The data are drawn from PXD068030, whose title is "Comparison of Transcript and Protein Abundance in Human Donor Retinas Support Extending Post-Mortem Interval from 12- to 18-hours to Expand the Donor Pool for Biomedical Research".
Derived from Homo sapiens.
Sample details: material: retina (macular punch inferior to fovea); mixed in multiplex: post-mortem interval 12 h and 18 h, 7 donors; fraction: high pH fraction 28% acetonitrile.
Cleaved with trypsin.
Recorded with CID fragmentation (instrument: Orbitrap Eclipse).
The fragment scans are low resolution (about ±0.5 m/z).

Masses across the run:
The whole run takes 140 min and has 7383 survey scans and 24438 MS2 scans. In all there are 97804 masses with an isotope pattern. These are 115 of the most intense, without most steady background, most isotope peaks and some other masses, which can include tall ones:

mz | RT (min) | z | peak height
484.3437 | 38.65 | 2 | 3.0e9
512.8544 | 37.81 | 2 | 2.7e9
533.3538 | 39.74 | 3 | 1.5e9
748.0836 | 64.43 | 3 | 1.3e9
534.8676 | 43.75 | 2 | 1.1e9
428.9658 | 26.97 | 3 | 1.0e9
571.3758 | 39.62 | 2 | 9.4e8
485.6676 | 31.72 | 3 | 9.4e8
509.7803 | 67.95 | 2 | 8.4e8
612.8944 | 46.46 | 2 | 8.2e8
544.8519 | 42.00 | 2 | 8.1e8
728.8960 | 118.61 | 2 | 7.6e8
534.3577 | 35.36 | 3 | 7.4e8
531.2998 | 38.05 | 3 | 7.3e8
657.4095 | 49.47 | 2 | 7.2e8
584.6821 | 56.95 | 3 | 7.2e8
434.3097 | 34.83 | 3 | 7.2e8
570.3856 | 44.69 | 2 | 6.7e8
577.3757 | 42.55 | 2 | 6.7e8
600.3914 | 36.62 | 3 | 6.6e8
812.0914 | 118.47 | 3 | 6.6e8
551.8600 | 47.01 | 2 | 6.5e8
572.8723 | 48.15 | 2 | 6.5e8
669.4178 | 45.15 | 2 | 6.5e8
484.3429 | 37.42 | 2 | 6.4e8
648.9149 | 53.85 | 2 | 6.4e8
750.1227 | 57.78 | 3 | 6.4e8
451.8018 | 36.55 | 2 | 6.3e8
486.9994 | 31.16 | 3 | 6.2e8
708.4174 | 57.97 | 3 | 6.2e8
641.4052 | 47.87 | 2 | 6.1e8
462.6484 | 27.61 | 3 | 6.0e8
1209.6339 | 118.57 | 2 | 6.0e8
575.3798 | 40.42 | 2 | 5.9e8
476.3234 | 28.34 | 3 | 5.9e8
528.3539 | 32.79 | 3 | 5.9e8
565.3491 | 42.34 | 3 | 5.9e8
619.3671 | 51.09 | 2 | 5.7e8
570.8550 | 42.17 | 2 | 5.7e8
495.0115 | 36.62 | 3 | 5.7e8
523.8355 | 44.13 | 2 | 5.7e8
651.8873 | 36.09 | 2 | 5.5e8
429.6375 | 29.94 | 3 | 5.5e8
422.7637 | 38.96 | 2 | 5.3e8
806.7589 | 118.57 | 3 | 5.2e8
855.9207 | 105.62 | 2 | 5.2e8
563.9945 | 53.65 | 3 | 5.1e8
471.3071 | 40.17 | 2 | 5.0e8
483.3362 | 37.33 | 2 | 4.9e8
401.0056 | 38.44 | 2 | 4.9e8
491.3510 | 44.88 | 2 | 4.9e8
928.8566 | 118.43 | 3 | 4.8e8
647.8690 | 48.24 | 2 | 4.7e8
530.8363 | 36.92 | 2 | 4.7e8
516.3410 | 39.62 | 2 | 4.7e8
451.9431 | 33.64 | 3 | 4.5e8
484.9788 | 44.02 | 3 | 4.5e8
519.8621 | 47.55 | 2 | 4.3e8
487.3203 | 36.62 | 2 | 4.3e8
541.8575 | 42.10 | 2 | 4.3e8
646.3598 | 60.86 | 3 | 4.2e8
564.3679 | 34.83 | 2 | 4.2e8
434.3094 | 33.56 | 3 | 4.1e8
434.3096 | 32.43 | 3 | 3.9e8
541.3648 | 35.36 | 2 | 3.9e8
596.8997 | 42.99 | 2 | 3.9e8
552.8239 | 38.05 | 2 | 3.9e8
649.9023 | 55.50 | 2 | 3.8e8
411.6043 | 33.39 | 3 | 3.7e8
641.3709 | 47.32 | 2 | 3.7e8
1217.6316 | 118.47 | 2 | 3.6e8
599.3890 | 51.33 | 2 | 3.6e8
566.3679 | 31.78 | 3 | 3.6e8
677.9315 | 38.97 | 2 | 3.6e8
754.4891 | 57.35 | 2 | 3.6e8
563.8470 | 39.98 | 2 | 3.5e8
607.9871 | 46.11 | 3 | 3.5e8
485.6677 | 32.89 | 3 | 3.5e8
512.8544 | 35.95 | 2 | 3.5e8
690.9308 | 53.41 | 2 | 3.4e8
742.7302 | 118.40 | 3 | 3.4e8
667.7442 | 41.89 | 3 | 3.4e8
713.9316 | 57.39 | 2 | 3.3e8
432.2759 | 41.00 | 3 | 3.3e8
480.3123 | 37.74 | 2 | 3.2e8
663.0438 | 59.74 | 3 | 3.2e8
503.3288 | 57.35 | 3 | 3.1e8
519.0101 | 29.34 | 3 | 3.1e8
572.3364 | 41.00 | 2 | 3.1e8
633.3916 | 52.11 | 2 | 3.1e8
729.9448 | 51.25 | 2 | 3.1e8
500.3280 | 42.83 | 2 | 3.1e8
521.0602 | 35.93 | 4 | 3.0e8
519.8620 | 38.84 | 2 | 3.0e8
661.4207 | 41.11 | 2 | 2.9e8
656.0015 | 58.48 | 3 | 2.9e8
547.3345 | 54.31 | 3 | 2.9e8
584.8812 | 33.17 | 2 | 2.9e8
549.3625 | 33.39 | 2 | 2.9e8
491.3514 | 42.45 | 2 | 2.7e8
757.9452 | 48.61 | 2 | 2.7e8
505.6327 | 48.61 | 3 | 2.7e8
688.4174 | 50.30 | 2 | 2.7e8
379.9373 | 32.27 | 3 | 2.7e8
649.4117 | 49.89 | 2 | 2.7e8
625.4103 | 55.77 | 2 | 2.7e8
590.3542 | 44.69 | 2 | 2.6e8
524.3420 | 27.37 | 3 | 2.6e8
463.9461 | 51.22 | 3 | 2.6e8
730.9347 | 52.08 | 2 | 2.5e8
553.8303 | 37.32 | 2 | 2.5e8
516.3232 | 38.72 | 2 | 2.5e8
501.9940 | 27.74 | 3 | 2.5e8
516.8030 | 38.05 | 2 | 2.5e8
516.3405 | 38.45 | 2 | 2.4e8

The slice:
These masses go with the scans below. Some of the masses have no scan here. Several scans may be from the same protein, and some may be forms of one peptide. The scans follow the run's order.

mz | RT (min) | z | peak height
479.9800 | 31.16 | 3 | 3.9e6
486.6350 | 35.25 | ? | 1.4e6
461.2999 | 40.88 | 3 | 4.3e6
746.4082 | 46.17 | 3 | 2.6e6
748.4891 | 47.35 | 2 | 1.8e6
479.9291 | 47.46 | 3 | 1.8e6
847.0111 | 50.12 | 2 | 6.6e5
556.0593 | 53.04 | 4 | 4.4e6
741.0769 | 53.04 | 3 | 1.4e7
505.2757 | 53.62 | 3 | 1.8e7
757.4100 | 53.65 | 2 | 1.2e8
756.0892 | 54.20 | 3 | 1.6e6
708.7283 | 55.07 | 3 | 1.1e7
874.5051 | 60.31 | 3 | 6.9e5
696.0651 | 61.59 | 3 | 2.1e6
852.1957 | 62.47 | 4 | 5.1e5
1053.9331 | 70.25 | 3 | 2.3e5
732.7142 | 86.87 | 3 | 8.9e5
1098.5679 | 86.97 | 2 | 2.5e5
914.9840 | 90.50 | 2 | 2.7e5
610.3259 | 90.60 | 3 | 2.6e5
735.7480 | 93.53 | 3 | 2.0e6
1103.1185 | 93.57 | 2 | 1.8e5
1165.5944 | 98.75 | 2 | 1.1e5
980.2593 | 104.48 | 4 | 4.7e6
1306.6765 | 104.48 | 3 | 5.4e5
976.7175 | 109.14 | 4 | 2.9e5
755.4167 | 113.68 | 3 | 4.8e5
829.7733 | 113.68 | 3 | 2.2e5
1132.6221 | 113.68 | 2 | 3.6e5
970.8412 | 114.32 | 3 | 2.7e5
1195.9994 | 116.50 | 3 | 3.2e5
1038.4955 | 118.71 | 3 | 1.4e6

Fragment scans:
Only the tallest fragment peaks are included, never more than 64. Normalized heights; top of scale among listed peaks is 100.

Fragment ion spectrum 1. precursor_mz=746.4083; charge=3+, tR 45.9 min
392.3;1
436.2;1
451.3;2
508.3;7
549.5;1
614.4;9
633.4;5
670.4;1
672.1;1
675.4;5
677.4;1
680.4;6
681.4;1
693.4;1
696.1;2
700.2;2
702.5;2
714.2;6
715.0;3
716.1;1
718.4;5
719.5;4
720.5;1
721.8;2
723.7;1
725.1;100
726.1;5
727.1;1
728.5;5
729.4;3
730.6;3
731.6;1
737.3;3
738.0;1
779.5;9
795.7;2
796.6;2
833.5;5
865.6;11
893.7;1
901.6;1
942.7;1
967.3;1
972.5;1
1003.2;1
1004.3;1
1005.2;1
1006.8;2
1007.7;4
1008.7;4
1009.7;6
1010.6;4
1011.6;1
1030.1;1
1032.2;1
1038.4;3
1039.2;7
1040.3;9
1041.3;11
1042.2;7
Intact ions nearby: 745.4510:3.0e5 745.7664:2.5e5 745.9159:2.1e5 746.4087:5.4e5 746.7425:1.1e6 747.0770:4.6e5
Best candidate: [TMTpro]-MLM[Oxidation]AAGDK[TMTpro]DGDGK[TMTpro]
Estimated confidence: 95%
Source protein: Parvalbumin alpha (PVALB, P20472)
Ion assignments: 508.3: y2 | 614.4: y6 2+ | 680.4: y4 | 681.4: y4 isotope | 779.5: b9 2+ | 865.6: b11 2+

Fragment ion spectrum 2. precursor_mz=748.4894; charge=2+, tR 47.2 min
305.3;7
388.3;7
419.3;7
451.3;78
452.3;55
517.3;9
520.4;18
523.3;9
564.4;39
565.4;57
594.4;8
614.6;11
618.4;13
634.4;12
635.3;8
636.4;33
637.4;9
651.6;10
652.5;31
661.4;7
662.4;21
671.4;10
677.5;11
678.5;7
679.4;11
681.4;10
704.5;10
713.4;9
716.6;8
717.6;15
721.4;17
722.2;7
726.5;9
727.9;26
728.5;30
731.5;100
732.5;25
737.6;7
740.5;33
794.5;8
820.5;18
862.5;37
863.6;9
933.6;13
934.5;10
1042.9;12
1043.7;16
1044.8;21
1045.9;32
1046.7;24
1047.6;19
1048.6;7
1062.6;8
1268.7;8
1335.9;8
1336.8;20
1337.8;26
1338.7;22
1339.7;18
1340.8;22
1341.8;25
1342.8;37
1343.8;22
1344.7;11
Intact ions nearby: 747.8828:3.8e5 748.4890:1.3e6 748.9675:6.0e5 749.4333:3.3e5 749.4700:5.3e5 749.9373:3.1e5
Best candidate: [TMTpro]-LGTVGLSIK[TMTpro]
Estimated confidence: 65%
Lower-ranked matches: another sequence or form, probability 35%
Source protein: Protocadherin-19 (PCDH19, Q8TAB3), if the peptide is right
Ion assignments: 451.3: y1 | 564.4: y2 | 634.4: y3-NH3 | 651.6: y3 | 1045.9: b8 | 1046.7: b8 isotope

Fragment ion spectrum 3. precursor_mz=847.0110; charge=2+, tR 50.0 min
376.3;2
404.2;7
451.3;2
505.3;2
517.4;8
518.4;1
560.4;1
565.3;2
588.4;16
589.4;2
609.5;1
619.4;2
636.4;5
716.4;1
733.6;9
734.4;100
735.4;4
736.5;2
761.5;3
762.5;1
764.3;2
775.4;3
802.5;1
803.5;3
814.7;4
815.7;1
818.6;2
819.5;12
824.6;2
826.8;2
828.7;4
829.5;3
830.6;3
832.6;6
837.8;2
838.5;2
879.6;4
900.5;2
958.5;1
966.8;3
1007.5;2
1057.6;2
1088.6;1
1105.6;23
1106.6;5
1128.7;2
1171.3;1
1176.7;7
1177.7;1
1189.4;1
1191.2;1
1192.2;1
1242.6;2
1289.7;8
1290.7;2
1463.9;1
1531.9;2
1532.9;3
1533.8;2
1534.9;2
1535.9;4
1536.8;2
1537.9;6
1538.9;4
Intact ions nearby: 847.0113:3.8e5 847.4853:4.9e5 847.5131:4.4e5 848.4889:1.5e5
Best candidate: [TMTpro]-VLATETVSHK[TMTpro]
Estimated confidence: 98%
Source protein: RNA ligase 1 (RLIG1, Q8N999)
Ion assignments: 376.3: a1 | 404.2: b1 | 451.3: y1 | 517.4: b2 | 518.4: b2 isotope | 560.4: a3 | 588.4: y2 or b3 | 636.4: y9-H2O 2+ | 818.6: b5 | 1105.6: y7 or b8 | 1176.7: y8 | 1177.7: y8 isotope | 1242.6: b9 | 1289.7: y9 | 1290.7: y9 isotope

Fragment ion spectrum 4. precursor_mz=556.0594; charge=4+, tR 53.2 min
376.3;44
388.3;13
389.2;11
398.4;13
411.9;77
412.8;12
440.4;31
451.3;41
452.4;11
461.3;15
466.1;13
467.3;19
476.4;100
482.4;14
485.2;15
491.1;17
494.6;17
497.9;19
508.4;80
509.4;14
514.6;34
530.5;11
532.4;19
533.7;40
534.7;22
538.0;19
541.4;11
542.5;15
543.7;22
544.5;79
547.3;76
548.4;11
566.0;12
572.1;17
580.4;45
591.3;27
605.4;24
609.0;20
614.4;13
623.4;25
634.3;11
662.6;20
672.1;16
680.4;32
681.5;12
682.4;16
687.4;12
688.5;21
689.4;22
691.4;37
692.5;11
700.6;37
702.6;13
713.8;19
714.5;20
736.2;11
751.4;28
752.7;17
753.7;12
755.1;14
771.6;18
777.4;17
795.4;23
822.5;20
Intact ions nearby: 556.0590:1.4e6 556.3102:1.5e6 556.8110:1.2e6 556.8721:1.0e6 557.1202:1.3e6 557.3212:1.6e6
Best candidate: [TMTpro]-MLMAAGDK[TMTpro]DGDGK[TMTpro]
Estimated confidence: 99%
Source protein: Parvalbumin alpha (PVALB, P20472)
Ion assignments: 440.4: b6 2+ | 451.3: y1 | 452.4: y1 isotope | 497.9: b7 2+ | 508.4: y2 | 509.4: y2 isotope | 614.4: y6 2+ | 623.4: y3 | 672.1: y7 2+ | 680.4: y4 or b3 | 700.6: y8 2+ | 736.2: y9 2+ | 751.4: b4 | 771.6: y10 2+ or b9 2+ | 777.4: y5-H2O | 795.4: y5 | 822.5: b5

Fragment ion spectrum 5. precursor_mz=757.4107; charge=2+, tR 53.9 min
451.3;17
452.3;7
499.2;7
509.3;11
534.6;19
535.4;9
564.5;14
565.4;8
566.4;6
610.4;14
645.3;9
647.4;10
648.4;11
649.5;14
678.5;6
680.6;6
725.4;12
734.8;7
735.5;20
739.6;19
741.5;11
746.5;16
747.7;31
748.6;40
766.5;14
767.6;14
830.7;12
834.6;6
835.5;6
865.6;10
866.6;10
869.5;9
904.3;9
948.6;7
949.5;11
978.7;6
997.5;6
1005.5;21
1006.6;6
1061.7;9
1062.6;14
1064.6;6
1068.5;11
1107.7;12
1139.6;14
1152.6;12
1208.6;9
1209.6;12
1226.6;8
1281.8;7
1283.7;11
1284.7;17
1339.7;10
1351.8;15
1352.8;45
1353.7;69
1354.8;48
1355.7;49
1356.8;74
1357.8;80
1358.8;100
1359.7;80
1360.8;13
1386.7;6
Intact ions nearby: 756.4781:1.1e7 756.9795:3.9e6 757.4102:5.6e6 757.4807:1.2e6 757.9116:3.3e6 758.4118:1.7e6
Best candidate: [TMTpro]-GFTMQQAASLR
Estimated confidence: 90%
Source protein: Retinaldehyde-binding protein 1 (RLBP1, P12271)
Ion assignments: 499.2: y5-H2O | 509.3: b2 | 610.4: b3 | 645.3: y6 | 741.5: b4 | 748.6: prec-H2O 2+ | 869.5: b5 | 904.3: y8 | 997.5: b6 | 1005.5: y9 | 1006.6: y9 isotope | 1068.5: b7 | 1139.6: b8 | 1152.6: y10 | 1208.6: b9-H2O | 1209.6: b9-NH3 | 1226.6: b9 | 1339.7: b10

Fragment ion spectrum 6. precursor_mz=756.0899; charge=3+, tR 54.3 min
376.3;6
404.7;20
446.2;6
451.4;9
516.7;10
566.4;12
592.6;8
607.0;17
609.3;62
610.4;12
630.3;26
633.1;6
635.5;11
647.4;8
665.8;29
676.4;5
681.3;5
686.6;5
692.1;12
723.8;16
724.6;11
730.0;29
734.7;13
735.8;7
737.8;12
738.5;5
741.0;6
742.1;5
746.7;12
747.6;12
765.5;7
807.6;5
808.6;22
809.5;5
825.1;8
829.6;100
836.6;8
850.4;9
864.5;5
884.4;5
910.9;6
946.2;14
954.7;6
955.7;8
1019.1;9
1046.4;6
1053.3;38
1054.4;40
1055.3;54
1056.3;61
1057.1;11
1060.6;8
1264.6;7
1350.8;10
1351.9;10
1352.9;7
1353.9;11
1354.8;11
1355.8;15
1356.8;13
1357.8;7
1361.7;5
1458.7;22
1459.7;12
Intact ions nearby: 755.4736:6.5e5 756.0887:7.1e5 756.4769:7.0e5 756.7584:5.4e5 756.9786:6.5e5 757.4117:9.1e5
Best candidate: [TMTpro]-AK[TMTpro]PPPLGLC[Carbamidomethyl]DYPSSR
Estimated confidence: 99%
Source protein: Tubulin--tyrosine ligase-like protein 12 (TTLL12, Q14166)
Ion assignments: 376.3: b1 | 404.7: b2 2+ | 446.2: y4 | 607.0: b6 2+ | 609.3: y5 | 610.4: y5 isotope | 633.1: y11 2+ | 635.5: b7 2+ | 681.3: y12 2+ | 692.1: b8 2+ | 730.0: y13 2+ | 808.6: b2 | 809.5: b2 isotope | 829.6: b10 2+ | 884.4: y7 | 910.9: b11 2+ | 946.2: y14 2+ | 1054.4: y9 | 1264.6: y11 | 1361.7: y12 | 1458.7: y13 | 1459.7: y13 isotope

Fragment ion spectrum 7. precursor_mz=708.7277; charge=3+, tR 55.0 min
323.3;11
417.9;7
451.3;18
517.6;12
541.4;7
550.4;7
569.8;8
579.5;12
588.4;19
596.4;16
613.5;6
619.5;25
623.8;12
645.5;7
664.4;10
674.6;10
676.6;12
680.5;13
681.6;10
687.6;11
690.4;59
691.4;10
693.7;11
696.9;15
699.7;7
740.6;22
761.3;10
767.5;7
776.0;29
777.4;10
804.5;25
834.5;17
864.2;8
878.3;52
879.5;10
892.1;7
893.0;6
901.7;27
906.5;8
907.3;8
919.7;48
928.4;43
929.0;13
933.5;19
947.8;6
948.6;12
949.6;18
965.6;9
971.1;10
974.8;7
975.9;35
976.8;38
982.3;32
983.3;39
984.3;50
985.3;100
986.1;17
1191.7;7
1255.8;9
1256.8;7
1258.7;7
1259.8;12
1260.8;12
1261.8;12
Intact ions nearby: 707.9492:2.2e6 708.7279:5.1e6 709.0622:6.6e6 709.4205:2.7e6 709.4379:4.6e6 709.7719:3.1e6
Best candidate: [TMTpro]-RDAATDVASRNDPK[TMTpro]
Estimated confidence: 45%
Lower-ranked matches: another sequence or form, probability 55%
Source protein: Protein-glutamine gamma-glutamyltransferase E (TGM3, Q08188), if the peptide is right
Ion assignments: 451.3: y1 | 517.6: b7 2+ | 619.5: a3 | 645.5: y3-H2O | 674.6: b10 2+ | 777.4: y4 | 906.5: a6 | 933.5: y5 | 1191.7: b9

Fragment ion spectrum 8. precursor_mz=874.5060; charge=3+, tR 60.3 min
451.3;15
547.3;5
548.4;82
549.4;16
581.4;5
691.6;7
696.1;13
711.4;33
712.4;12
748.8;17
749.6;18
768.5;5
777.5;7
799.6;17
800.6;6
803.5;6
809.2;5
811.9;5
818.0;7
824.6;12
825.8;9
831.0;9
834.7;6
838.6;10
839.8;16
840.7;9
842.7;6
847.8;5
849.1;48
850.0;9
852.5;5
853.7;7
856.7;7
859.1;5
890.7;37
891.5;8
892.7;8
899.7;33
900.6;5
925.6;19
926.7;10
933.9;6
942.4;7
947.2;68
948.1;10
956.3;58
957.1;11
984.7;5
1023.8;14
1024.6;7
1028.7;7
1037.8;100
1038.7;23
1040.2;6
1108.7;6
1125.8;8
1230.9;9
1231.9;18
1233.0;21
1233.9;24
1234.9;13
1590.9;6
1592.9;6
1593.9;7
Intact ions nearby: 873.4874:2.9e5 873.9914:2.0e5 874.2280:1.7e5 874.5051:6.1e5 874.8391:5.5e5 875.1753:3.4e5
Best candidate: [TMTpro]-TK[TMTpro]PPEGYDTVTLYPK[TMTpro]
Estimated confidence: 99%
Source protein: PDZ and LIM domain protein 3 (PDLIM3, Q53GG5)
Ion assignments: 451.3: y1 | 548.4: y2 | 549.4: y2 isotope | 581.4: b5 2+ | 691.6: b7 2+ | 711.4: y3 | 712.4: y3 isotope | 748.8: b8 2+ | 799.6: b9 2+ | 824.6: y4 | 838.6: b2 | 849.1: b10 2+ | 890.7: b11-H2O 2+ | 899.7: b11 2+ | 925.6: y5 | 926.7: y5 isotope | 947.2: b12-H2O 2+ | 956.3: b12 2+ | 1028.7: b13-H2O 2+ | 1037.8: b13 2+ | 1125.8: y7

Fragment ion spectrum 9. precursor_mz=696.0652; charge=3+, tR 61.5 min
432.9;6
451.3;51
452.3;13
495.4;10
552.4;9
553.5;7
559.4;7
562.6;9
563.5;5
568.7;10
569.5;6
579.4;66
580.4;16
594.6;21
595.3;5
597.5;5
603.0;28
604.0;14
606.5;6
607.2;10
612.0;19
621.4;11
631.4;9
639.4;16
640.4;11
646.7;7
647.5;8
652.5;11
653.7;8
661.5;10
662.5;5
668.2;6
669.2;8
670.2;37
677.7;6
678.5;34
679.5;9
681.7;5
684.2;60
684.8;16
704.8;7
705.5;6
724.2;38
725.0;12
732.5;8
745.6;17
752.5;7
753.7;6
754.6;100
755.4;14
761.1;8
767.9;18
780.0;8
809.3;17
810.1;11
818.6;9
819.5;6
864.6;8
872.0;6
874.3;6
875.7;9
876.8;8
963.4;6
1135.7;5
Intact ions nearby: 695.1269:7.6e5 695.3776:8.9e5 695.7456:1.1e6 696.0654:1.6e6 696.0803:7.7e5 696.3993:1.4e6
Best candidate: [TMTpro]-IGGVTSTSQSWVQK[TMTpro]
Estimated confidence: 99%
Source protein: Band 4.1-like protein 3 (EPB41L3, Q9Y2J2)
Ion assignments: 432.9: y4 2+ | 451.3: y1 | 452.3: y1 isotope | 495.4: b8-H2O 2+ | 568.7: b9 2+ | 579.4: y2 | 580.4: y2 isotope | 603.0: b10-H2O 2+ | 612.0: b10 2+ | 631.4: b4 | 661.5: y3-NH3 | 662.5: y3-NH3 isotope | 678.5: y3 | 679.5: y3 isotope | 732.5: b5 | 745.6: b12-H2O 2+ | 754.6: b12 2+ | 818.6: b13 2+ | 864.6: y4 | 1135.7: b9

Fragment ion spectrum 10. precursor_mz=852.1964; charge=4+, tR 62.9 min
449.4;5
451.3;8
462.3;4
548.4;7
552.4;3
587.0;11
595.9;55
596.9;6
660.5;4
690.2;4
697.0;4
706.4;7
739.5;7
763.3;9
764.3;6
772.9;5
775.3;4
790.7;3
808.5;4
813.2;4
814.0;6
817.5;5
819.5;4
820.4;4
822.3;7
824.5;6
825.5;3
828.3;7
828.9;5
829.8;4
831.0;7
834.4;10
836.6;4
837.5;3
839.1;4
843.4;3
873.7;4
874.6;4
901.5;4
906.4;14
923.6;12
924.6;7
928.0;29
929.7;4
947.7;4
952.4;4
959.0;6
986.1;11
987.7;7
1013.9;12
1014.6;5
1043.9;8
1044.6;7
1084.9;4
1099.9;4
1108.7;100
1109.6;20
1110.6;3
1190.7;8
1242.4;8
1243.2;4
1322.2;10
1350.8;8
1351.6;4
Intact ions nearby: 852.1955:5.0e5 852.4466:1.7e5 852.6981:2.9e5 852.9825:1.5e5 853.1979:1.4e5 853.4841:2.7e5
Best candidate: [TMTpro]-C[Carbamidomethyl]K[TMTpro]PGYDSQGSLDGLEPGLC[Carbamidomethyl]GPGTK[TMTpro]
Estimated confidence: 99%
Source protein: Interphotoreceptor matrix proteoglycan 1 (IMPG1, Q17R60)
Ion assignments: 451.3: y1 | 552.4: y2 | 595.9: y9 2+ | 706.4: y4 | 763.3: y5 | 772.9: b8 2+ | 901.5: b11 2+ | 923.6: y6 | 924.6: y6 isotope | 959.0: b12 2+ | 1108.7: b15 2+ | 1190.7: y9 | 1242.4: b18 2+ | 1322.2: b19 2+ | 1350.8: b20 2+

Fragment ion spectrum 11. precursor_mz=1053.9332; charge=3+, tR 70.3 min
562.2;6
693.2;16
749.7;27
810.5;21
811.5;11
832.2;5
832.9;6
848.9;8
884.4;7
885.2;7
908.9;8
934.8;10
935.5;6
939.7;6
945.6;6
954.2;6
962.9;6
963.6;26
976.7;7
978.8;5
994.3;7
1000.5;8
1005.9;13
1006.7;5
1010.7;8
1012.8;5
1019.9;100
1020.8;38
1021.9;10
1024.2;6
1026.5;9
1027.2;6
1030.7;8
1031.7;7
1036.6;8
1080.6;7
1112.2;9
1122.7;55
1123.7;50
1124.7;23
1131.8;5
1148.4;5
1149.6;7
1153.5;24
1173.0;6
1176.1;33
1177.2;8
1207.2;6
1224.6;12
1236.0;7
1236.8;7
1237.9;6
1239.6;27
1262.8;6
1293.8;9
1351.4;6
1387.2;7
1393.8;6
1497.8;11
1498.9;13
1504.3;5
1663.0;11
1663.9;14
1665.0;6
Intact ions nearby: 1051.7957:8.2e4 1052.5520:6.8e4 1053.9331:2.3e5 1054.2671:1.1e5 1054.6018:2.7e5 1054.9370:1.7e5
Best candidate: [TMTpro]-RPASTAGLPTAGLPTATGLPSGAPPGVATIR
Estimated confidence: 90%
Source protein: Protein MTSS 2 (MTSS2, Q765P7)
Ion assignments: 693.2: b12 2+ | 749.7: b13 2+ | 810.5: y8 | 811.5: y8 isotope | 832.2: y18 2+ | 934.8: b17 2+ | 945.6: b7 | 954.2: b18-H2O 2+ | 1010.7: b19-H2O 2+ | 1019.9: b19 2+ | 1122.7: y12 | 1176.1: b23 2+ | 1224.6: b24 2+ | 1239.6: b10-NH3 | 1393.8: y15 | 1497.8: b13 | 1498.9: b13 isotope | 1663.0: y18

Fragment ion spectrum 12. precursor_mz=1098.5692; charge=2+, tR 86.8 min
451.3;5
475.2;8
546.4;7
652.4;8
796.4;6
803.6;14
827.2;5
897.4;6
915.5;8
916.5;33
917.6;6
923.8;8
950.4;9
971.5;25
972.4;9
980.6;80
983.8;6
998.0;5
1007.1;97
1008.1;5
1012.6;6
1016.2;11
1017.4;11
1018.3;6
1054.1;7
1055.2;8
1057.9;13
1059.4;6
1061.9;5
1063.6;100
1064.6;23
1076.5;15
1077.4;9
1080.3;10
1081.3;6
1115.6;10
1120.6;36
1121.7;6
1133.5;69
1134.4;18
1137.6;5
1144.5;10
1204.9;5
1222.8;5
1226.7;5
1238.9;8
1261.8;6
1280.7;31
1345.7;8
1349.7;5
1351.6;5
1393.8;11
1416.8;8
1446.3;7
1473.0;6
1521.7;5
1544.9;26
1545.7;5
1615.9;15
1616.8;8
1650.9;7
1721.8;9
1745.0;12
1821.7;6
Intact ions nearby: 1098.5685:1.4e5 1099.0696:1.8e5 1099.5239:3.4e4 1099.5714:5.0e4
Best candidate: [TMTpro]-AVAEQLFGPQAQAENTAF
Estimated confidence: 99%
Source protein: Retinaldehyde-binding protein 1 (RLBP1, P12271)
Ion assignments: 475.2: b2 | 546.4: b3 | 652.4: y6 | 803.6: b5 | 916.5: b6 | 917.6: b6 isotope | 1063.6: b7 | 1064.6: b7 isotope | 1076.5: y10 | 1077.4: y10 isotope | 1115.6: y11-H2O | 1120.6: b8 | 1121.7: b8 isotope | 1133.5: y11 | 1134.4: y11 isotope | 1280.7: y12 | 1345.7: b10 | 1393.8: y13 | 1416.8: b11 | 1521.7: y14 | 1544.9: b12 | 1545.7: b12 isotope | 1615.9: b13 | 1616.8: b13 isotope | 1650.9: y15 | 1721.8: y16 | 1745.0: b14

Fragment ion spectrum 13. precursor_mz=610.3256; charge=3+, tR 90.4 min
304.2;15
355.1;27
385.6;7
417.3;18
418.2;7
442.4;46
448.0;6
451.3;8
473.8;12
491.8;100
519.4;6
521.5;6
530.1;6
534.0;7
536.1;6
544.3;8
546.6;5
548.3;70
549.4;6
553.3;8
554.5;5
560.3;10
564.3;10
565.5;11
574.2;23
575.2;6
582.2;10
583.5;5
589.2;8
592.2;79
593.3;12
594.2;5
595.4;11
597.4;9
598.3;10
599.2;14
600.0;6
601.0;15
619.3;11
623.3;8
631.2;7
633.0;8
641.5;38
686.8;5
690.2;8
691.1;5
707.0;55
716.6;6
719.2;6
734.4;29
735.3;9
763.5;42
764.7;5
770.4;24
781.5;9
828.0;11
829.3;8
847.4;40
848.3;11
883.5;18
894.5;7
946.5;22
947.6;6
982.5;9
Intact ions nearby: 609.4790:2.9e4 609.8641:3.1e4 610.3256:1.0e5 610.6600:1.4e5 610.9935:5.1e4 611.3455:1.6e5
Best candidate: [TMTpro]-TGC[Carbamidomethyl]FIVIDAMLER
Estimated confidence: 99%
Source protein: Isoform 2 of Receptor-type tyrosine-protein phosphatase delta (PTPRD, P23468-2) (or a close relative)
Ion assignments: 304.2: y2 | 417.3: y3 | 418.2: y3 isotope | 442.4: b5 2+ | 473.8: y8 2+ | 491.8: b6 2+ | 548.3: y4 | 549.4: y4 isotope | 619.3: y5 | 623.3: b3 | 641.5: b9 2+ | 707.0: b10 2+ | 734.4: y6 | 735.3: y6 isotope | 763.5: b11 2+ | 770.4: b4 | 828.0: b12 2+ | 847.4: y7 | 848.3: y7 isotope | 883.5: b5 | 946.5: y8 | 947.6: y8 isotope | 982.5: b6

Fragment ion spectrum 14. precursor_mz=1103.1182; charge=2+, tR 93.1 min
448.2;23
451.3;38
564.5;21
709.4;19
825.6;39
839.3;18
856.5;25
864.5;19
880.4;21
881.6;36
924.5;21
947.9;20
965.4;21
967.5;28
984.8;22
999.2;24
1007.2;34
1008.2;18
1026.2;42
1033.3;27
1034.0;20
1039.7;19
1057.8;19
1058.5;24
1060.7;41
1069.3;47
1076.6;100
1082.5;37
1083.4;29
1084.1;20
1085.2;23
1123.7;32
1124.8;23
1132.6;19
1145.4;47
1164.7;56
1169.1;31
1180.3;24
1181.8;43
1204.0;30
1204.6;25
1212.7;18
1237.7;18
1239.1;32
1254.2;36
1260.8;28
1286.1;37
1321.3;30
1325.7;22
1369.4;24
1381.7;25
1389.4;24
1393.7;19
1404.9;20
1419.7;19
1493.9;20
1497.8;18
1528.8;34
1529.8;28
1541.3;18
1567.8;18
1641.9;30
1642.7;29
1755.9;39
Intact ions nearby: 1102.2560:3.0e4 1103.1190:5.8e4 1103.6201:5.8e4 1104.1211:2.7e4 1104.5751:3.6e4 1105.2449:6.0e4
Best candidate: [TMTpro]-SGFIEEDELGFILK[TMTpro]
Estimated confidence: 90%
Source protein: Parvalbumin alpha (PVALB, P20472)
Ion assignments: 451.3: y1 | 564.5: y2 | 709.4: b4 | 864.5: y5-NH3 | 881.6: y5 | 967.5: b6 | 1082.5: b7 | 1083.4: b7 isotope | 1123.7: y7 | 1124.8: y7 isotope | 1381.7: b10 | 1528.8: b11 | 1529.8: b11 isotope | 1641.9: b12 | 1642.7: b12 isotope

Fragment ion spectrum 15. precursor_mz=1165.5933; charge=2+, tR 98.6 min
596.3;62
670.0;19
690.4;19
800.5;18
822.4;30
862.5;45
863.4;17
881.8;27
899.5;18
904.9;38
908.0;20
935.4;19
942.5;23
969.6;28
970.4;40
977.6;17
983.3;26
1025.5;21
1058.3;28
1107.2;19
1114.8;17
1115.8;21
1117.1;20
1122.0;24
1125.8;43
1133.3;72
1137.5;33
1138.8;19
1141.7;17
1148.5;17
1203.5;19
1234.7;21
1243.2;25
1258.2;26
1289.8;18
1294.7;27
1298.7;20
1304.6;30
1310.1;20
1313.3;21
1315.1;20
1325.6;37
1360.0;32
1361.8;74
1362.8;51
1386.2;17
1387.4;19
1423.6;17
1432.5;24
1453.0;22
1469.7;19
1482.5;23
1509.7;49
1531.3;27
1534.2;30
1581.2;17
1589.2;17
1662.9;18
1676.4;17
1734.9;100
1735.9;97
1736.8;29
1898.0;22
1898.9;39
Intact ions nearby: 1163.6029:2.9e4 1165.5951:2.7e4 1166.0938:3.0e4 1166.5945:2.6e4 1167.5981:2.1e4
Best candidate: [TMTpro]-QYPEFPWTDVQAEIFR
Estimated confidence: 90%
Source protein: Tubulin--tyrosine ligase-like protein 12 (TTLL12, Q14166)
Ion assignments: 596.3: b2 | 822.4: b4 | 862.5: y7 | 863.4: y7 isotope | 969.6: b5 | 977.6: y8 | 1234.7: b7-H2O | 1361.8: y11 | 1362.8: y11 isotope | 1734.9: y14 | 1735.9: y14 isotope | 1898.0: y15

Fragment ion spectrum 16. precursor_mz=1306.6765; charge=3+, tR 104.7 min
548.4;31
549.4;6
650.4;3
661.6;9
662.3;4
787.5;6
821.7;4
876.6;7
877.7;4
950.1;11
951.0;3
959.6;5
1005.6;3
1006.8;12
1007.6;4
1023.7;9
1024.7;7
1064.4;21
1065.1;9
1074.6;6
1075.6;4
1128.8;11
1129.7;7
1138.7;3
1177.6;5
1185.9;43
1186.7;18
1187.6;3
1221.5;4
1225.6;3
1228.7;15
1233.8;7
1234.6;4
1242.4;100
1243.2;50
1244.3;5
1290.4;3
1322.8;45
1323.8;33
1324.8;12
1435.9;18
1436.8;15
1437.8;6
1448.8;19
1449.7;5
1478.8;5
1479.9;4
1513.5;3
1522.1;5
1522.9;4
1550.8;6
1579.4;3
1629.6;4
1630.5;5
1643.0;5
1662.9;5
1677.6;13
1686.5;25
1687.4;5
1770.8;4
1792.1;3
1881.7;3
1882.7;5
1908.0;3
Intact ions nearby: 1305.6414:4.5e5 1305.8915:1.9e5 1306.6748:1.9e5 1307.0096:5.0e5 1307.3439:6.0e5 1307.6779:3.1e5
Best candidate: [TMTpro]-VFVHGDDLSGFYQEIDENILPSDFGGTLPK[TMTpro]
Estimated confidence: 99%
Source protein: Retinaldehyde-binding protein 1 (RLBP1, P12271)
Ion assignments: 548.4: y2 | 549.4: y2 isotope | 650.4: b3 | 661.6: y3 | 787.5: b4 | 821.7: b12 2+ | 876.6: y6 | 877.7: y6 isotope | 950.1: b14 2+ | 959.6: b6 | 1005.6: y7-H2O | 1006.8: b15 2+ | 1023.7: y7 | 1024.7: y7 isotope | 1064.4: b16 2+ | 1074.6: b7 | 1075.6: b7 isotope | 1128.8: b17 2+ | 1138.7: y8 | 1185.9: b18 2+ | 1225.6: y9 | 1242.4: b19 2+ | 1322.8: y10 | 1323.8: y10 isotope | 1435.9: y11 | 1436.8: y11 isotope | 1478.8: b11 | 1479.9: b11 isotope | 1662.9: y13 | 1677.6: b28-NH3 2+ | 1792.1: y14

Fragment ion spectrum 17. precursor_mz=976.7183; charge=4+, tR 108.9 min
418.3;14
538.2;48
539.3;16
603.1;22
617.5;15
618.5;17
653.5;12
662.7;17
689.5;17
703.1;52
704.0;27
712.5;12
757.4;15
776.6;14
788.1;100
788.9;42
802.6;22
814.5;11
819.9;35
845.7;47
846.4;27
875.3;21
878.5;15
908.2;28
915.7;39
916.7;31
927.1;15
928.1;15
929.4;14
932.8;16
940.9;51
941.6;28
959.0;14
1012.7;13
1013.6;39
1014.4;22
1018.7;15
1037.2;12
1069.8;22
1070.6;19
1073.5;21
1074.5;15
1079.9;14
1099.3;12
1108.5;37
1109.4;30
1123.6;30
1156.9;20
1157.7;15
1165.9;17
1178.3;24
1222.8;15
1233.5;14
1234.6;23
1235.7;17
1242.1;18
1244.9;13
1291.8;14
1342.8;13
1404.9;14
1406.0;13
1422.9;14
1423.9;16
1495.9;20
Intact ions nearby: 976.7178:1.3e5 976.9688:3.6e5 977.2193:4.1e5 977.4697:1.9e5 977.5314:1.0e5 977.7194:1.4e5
Best candidate: [TMTpro]-VTLALLGSYTVQSELGDYDPDEC[Carbamidomethyl]GSDYISEFR
Estimated confidence: 99%
Source protein: Band 4.1-like protein 3 (EPB41L3, Q9Y2J2)
Ion assignments: 538.2: y4 | 539.3: y4 isotope | 617.5: y10 2+ | 618.5: b3 | 689.5: b4 | 788.1: y13 2+ | 802.6: b5 | 814.5: y6 | 845.7: y14 2+ | 915.7: b6 | 927.1: y15 2+ | 1069.8: y18 2+ | 1073.5: y9 | 1074.5: y9 isotope | 1099.3: b18-H2O 2+ | 1108.5: b18 2+ | 1165.9: b19 2+ | 1222.8: b9 | 1233.5: y10 | 1404.9: b11-H2O | 1406.0: b11-H2O isotope | 1422.9: b11

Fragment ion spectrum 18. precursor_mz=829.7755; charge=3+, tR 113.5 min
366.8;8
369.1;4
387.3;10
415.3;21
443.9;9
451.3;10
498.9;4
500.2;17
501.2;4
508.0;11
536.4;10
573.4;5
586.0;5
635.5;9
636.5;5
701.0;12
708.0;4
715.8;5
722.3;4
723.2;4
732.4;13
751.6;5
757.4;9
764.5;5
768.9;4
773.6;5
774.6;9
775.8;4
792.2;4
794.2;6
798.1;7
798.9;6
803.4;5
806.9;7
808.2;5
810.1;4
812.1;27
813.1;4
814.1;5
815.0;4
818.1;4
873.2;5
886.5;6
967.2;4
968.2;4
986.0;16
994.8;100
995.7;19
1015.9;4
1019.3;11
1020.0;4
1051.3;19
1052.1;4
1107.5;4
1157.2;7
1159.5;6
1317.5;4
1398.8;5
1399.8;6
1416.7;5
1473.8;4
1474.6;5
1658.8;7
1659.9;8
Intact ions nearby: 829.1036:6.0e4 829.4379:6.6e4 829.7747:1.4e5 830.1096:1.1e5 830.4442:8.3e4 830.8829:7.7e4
Best candidate: [Acetyl]-ASWLPETLFETVGQGPPPSK[TMTpro]
Estimated confidence: 99%
Source protein: F-box only protein 36 (FBXO36, Q8NEA4)
Ion assignments: 366.8: y4 2+ | 369.1: b3-H2O | 387.3: b3 | 415.3: y5 2+ | 443.9: y6 2+ | 451.3: y1 | 500.2: b4 | 501.2: b4 isotope | 508.0: y7 2+ | 536.4: y8 2+ | 586.0: y9 2+ | 635.5: y3 | 701.0: y11 2+ | 732.4: y4 | 774.6: y12 2+ | 886.5: y6 | 994.8: y16 2+ | 1019.3: b19 2+ | 1051.3: y17 2+ | 1317.5: b11 | 1398.8: b12-H2O | 1416.7: b12 | 1473.8: b13 | 1658.8: b15 | 1659.9: b15 isotope

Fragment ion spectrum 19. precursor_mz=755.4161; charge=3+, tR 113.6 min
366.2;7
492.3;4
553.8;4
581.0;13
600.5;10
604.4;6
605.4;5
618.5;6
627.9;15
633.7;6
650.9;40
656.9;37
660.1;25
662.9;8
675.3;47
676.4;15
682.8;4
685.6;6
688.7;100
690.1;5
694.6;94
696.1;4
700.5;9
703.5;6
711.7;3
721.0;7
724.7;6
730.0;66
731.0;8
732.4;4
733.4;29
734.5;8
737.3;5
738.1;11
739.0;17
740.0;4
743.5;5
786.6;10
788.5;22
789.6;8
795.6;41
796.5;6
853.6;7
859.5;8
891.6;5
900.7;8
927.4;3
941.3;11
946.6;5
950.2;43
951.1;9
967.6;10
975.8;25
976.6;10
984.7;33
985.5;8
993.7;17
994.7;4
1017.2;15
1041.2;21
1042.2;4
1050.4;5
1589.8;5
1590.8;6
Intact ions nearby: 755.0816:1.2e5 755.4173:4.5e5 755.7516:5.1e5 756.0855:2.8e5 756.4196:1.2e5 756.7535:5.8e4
Best candidate: [TMTpro]-VTVEPQDSGTSALPLVSLF
Estimated confidence: 90%
Source protein: Mannosyl-oligosaccharide glucosidase (MOGS, Q13724)
Ion assignments: 366.2: y3 | 581.0: b8 2+ | 600.5: b9-H2O 2+ | 604.4: b3 | 650.9: b10-H2O 2+ | 660.1: b10 2+ | 675.3: y6 | 676.4: y6 isotope | 694.6: b11-H2O 2+ | 703.5: b11 2+ | 730.0: b12-H2O 2+ | 733.4: b4 | 734.5: b4 isotope | 739.0: b12 2+ | 786.6: b13-H2O 2+ | 788.5: y7 | 789.6: y7 isotope | 795.6: b13 2+ | 859.5: y8 | 891.6: b15-H2O 2+ | 900.7: b15 2+ | 941.3: b16-H2O 2+ | 946.6: y9 | 950.2: b16 2+ | 984.7: b17-H2O 2+ | 993.7: b17 2+ | 1041.2: b18-H2O 2+ | 1050.4: b18 2+ | 1589.8: b13 | 1590.8: b13 isotope

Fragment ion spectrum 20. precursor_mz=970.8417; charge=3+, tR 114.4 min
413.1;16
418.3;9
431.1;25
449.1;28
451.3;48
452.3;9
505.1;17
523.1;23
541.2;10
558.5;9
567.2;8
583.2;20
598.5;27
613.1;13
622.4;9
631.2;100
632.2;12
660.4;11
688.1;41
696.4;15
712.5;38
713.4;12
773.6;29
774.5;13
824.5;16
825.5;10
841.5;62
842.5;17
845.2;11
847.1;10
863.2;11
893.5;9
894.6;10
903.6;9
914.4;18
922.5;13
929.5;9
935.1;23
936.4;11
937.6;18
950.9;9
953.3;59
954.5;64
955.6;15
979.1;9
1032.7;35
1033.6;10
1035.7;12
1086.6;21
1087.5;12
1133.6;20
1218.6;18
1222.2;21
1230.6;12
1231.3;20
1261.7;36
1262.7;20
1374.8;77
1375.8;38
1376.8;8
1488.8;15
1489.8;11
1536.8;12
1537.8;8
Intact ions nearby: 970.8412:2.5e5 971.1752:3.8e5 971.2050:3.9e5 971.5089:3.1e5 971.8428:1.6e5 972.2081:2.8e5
Best candidate: [TMTpro]-LLENEETQINGFC[Trioxidation]IIENFK[TMTpro]
Estimated confidence: 90%
Source protein: Retinaldehyde-binding protein 1 (RLBP1, P12271)
Ion assignments: 418.3: b1 | 451.3: y1 | 452.3: y1 isotope | 598.5: y2 | 660.4: b3 | 688.1: b9 2+ | 712.5: y3 | 713.4: y3 isotope | 773.6: b11 2+ | 824.5: y4-NH3 | 841.5: y4 | 842.5: y4 isotope | 847.1: b12 2+ | 903.6: b5 | 922.5: b13 2+ | 937.6: y5-NH3 | 954.5: y5 | 955.6: y5 isotope | 979.1: b14 2+ | 1032.7: b6 | 1033.6: b6 isotope | 1035.7: b15 2+ | 1133.6: b7 | 1218.6: y7 | 1230.6: b18 2+ | 1261.7: b8 | 1262.7: b8 isotope | 1374.8: b9 | 1375.8: b9 isotope | 1488.8: b10 | 1489.8: b10 isotope | 1536.8: y10 | 1537.8: y10 isotope

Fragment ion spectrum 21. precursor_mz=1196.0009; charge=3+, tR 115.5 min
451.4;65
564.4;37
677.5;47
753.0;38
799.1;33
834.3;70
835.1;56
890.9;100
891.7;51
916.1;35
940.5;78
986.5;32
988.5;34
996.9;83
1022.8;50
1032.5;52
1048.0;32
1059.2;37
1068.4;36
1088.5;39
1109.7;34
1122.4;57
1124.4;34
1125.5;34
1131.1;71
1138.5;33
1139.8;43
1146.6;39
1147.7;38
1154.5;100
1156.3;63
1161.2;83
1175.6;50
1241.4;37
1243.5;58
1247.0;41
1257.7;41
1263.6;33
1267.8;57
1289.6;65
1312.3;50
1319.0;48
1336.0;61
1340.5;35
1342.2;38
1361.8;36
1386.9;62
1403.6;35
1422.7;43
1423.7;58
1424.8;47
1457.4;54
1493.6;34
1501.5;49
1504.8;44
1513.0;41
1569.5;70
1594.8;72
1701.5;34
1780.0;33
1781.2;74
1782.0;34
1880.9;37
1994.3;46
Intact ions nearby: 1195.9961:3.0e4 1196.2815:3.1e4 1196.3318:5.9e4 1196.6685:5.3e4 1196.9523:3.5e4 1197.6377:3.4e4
Best candidate: [TMTpro]-LLPQYLDQDLYIVIN[Deamidated]GGVEETTELLK[TMTpro]
Estimated confidence: 60%
Lower-ranked matches: [TMTpro]-LLPQYLDQ[Deamidated]DLYIVINGGVEETTELLK[TMTpro], probability 15%; another sequence or form, probability 25%
Source protein: Aldehyde dehydrogenase family 3 member A2 (ALDH3A2, P51648), if the peptide is right
Ion assignments for the leading candidate: 451.4: y1 | 564.4: y2 | 677.5: y3 | 940.5: b13 2+ | 996.9: b14 2+ | 1032.5: b6 | 1156.3: y18 2+ | 1289.6: b20 2+ | 1340.5: b21 2+ | 1422.7: y10 | 1594.8: y12 | 1780.0: b12

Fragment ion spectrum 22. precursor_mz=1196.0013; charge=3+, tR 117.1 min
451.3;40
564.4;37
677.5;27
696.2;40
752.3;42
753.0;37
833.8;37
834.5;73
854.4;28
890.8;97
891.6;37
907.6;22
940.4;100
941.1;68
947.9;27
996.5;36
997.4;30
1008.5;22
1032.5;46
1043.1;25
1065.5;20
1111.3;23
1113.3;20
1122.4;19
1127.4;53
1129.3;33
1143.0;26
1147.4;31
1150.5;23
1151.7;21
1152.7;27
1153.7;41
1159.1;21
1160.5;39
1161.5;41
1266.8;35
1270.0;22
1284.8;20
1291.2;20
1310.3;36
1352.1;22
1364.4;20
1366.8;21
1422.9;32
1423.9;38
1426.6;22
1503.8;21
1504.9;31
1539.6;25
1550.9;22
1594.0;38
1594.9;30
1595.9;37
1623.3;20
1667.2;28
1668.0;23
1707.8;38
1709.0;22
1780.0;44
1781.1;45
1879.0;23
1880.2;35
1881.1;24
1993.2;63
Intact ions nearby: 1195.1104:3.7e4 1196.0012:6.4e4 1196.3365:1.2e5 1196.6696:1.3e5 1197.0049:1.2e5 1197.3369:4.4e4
Best candidate: [TMTpro]-LLPQYLDQDLYIVIN[Deamidated]GGVEETTELLK[TMTpro]
Estimated confidence: 80%
Lower-ranked matches: another sequence or form, probability 20%
Source protein: Aldehyde dehydrogenase family 3 member A2 (ALDH3A2, P51648), if the peptide is right
Ion assignments: 451.3: y1 | 564.4: y2 | 677.5: y3 | 854.4: y13 2+ | 907.6: y5 | 940.4: b13 2+ | 996.5: b14 2+ | 1008.5: y6 | 1032.5: b6 | 1111.3: b17 2+ | 1160.5: b18 2+ | 1266.8: y8 | 1422.9: y10 | 1503.8: b10 | 1707.8: y13 | 1709.0: y13 isotope | 1780.0: b12 | 1781.1: b12 isotope | 1879.0: b13

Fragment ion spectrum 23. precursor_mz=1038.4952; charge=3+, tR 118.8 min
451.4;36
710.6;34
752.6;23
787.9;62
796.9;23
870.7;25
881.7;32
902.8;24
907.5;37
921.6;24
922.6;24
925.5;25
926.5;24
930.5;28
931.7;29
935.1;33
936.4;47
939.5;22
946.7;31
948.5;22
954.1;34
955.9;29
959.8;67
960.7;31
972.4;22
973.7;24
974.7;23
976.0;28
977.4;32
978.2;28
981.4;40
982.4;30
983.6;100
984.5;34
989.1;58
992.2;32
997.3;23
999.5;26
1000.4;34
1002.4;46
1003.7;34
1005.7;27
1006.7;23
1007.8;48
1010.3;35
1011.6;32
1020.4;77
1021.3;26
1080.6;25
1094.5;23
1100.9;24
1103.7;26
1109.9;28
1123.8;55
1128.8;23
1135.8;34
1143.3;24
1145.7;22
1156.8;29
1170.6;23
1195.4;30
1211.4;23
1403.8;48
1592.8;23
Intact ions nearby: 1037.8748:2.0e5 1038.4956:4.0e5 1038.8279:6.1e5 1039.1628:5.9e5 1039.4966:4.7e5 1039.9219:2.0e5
Best candidate: [TMTpro]-VGTDMLEEQITAFEDYVQSMDVAAF
Estimated confidence: 60%
Lower-ranked matches: another sequence or form, probability 40%
Source protein: Elongation factor 1-beta (EEF1B2, P24534), if the peptide is right
Ion assignments: 796.9: b12 2+ | 870.7: b13 2+ | 921.6: b6 | 935.1: b14 2+ | 983.6: b15-H2O 2+ | 992.2: b15 2+ | 1123.8: b17 2+ | 1403.8: b22 2+ | 1592.8: b12 or y14

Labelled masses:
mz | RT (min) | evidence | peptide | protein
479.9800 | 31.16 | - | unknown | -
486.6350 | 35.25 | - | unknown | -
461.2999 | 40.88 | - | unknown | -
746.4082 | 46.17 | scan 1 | [TMTpro]-MLM[Oxidation]AAGDK[TMTpro]DGDGK[TMTpro] | PVALB
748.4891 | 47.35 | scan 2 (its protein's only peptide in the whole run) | [TMTpro]-LGTVGLSIK[TMTpro] (uncertain) | PCDH19, if the peptide is right (rests on one peptide)
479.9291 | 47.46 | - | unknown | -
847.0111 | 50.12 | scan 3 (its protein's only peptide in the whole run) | [TMTpro]-VLATETVSHK[TMTpro] | RLIG1 (rests on one peptide)
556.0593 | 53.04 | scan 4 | [TMTpro]-MLMAAGDK[TMTpro]DGDGK[TMTpro] | PVALB
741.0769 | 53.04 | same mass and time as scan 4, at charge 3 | [TMTpro]-MLMAAGDK[TMTpro]DGDGK[TMTpro] | PVALB
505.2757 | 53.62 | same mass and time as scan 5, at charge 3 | [TMTpro]-GFTMQQAASLR | RLBP1
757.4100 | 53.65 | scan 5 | [TMTpro]-GFTMQQAASLR | RLBP1
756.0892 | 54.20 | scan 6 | [TMTpro]-AK[TMTpro]PPPLGLC[Carbamidomethyl]DYPSSR | TTLL12
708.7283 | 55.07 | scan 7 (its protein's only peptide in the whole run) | [TMTpro]-RDAATDVASRNDPK[TMTpro] (only a guess) | TGM3, if the peptide is right (rests on one peptide)
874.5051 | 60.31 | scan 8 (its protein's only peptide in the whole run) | [TMTpro]-TK[TMTpro]PPEGYDTVTLYPK[TMTpro] | PDLIM3 (rests on one peptide)
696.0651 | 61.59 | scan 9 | [TMTpro]-IGGVTSTSQSWVQK[TMTpro] | EPB41L3
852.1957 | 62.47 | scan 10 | [TMTpro]-C[Carbamidomethyl]K[TMTpro]PGYDSQGSLDGLEPGLC[Carbamidomethyl]GPGTK[TMTpro] | IMPG1
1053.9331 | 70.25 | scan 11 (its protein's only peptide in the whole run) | [TMTpro]-RPASTAGLPTAGLPTATGLPSGAPPGVATIR | MTSS2 (rests on one peptide)
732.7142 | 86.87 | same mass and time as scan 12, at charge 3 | [TMTpro]-AVAEQLFGPQAQAENTAF | RLBP1
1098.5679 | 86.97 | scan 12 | [TMTpro]-AVAEQLFGPQAQAENTAF | RLBP1
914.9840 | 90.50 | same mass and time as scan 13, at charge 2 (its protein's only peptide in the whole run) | [TMTpro]-TGC[Carbamidomethyl]FIVIDAMLER | PTPRD (or a close relative) (rests on one peptide)
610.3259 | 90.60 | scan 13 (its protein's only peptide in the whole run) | [TMTpro]-TGC[Carbamidomethyl]FIVIDAMLER | PTPRD (or a close relative) (rests on one peptide)
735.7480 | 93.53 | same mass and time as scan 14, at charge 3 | [TMTpro]-SGFIEEDELGFILK[TMTpro] | PVALB
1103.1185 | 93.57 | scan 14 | [TMTpro]-SGFIEEDELGFILK[TMTpro] | PVALB
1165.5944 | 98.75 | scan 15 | [TMTpro]-QYPEFPWTDVQAEIFR | TTLL12
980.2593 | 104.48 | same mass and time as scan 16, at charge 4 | [TMTpro]-VFVHGDDLSGFYQEIDENILPSDFGGTLPK[TMTpro] | RLBP1
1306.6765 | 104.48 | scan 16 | [TMTpro]-VFVHGDDLSGFYQEIDENILPSDFGGTLPK[TMTpro] | RLBP1
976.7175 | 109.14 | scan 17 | [TMTpro]-VTLALLGSYTVQSELGDYDPDEC[Carbamidomethyl]GSDYISEFR | EPB41L3
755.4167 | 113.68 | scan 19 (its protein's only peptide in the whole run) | [TMTpro]-VTVEPQDSGTSALPLVSLF | MOGS (rests on one peptide)
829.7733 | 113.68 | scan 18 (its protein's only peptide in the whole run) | [Acetyl]-ASWLPETLFETVGQGPPPSK[TMTpro] | FBXO36 (rests on one peptide)
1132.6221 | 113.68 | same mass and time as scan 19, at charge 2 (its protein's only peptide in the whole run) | [TMTpro]-VTVEPQDSGTSALPLVSLF | MOGS (rests on one peptide)
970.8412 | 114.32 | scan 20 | [TMTpro]-LLENEETQINGFC[Trioxidation]IIENFK[TMTpro] | RLBP1
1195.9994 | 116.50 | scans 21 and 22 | [TMTpro]-LLPQYLDQDLYIVIN[Deamidated]GGVEETTELLK[TMTpro] (uncertain) | ALDH3A2, if the peptide is right
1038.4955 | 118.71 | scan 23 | [TMTpro]-VGTDMLEEQITAFEDYVQSMDVAAF (uncertain) | EEF1B2, if the peptide is right

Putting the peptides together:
- Scans 1, 4 and 14: 2 peptides of Parvalbumin alpha (PVALB, P20472). These scans cover residues 56-69 and 85-97 of its 110 residues.
- Scans 5, 12, 16 and 20: 4 peptides of Retinaldehyde-binding protein 1 (RLBP1, P12271). These scans cover residues 187-216, 266-295 and 300-317 of its 317 residues.
- Scans 6 and 15: 2 peptides of Tubulin--tyrosine ligase-like protein 12 (TTLL12, Q14166). These scans cover residues 538-553 and 564-578 of its 644 residues.
- Scans 9 and 17: 2 peptides of Band 4.1-like protein 3 (EPB41L3, Q9Y2J2). These scans cover residues 223-254 and 812-825 of its 1087 residues.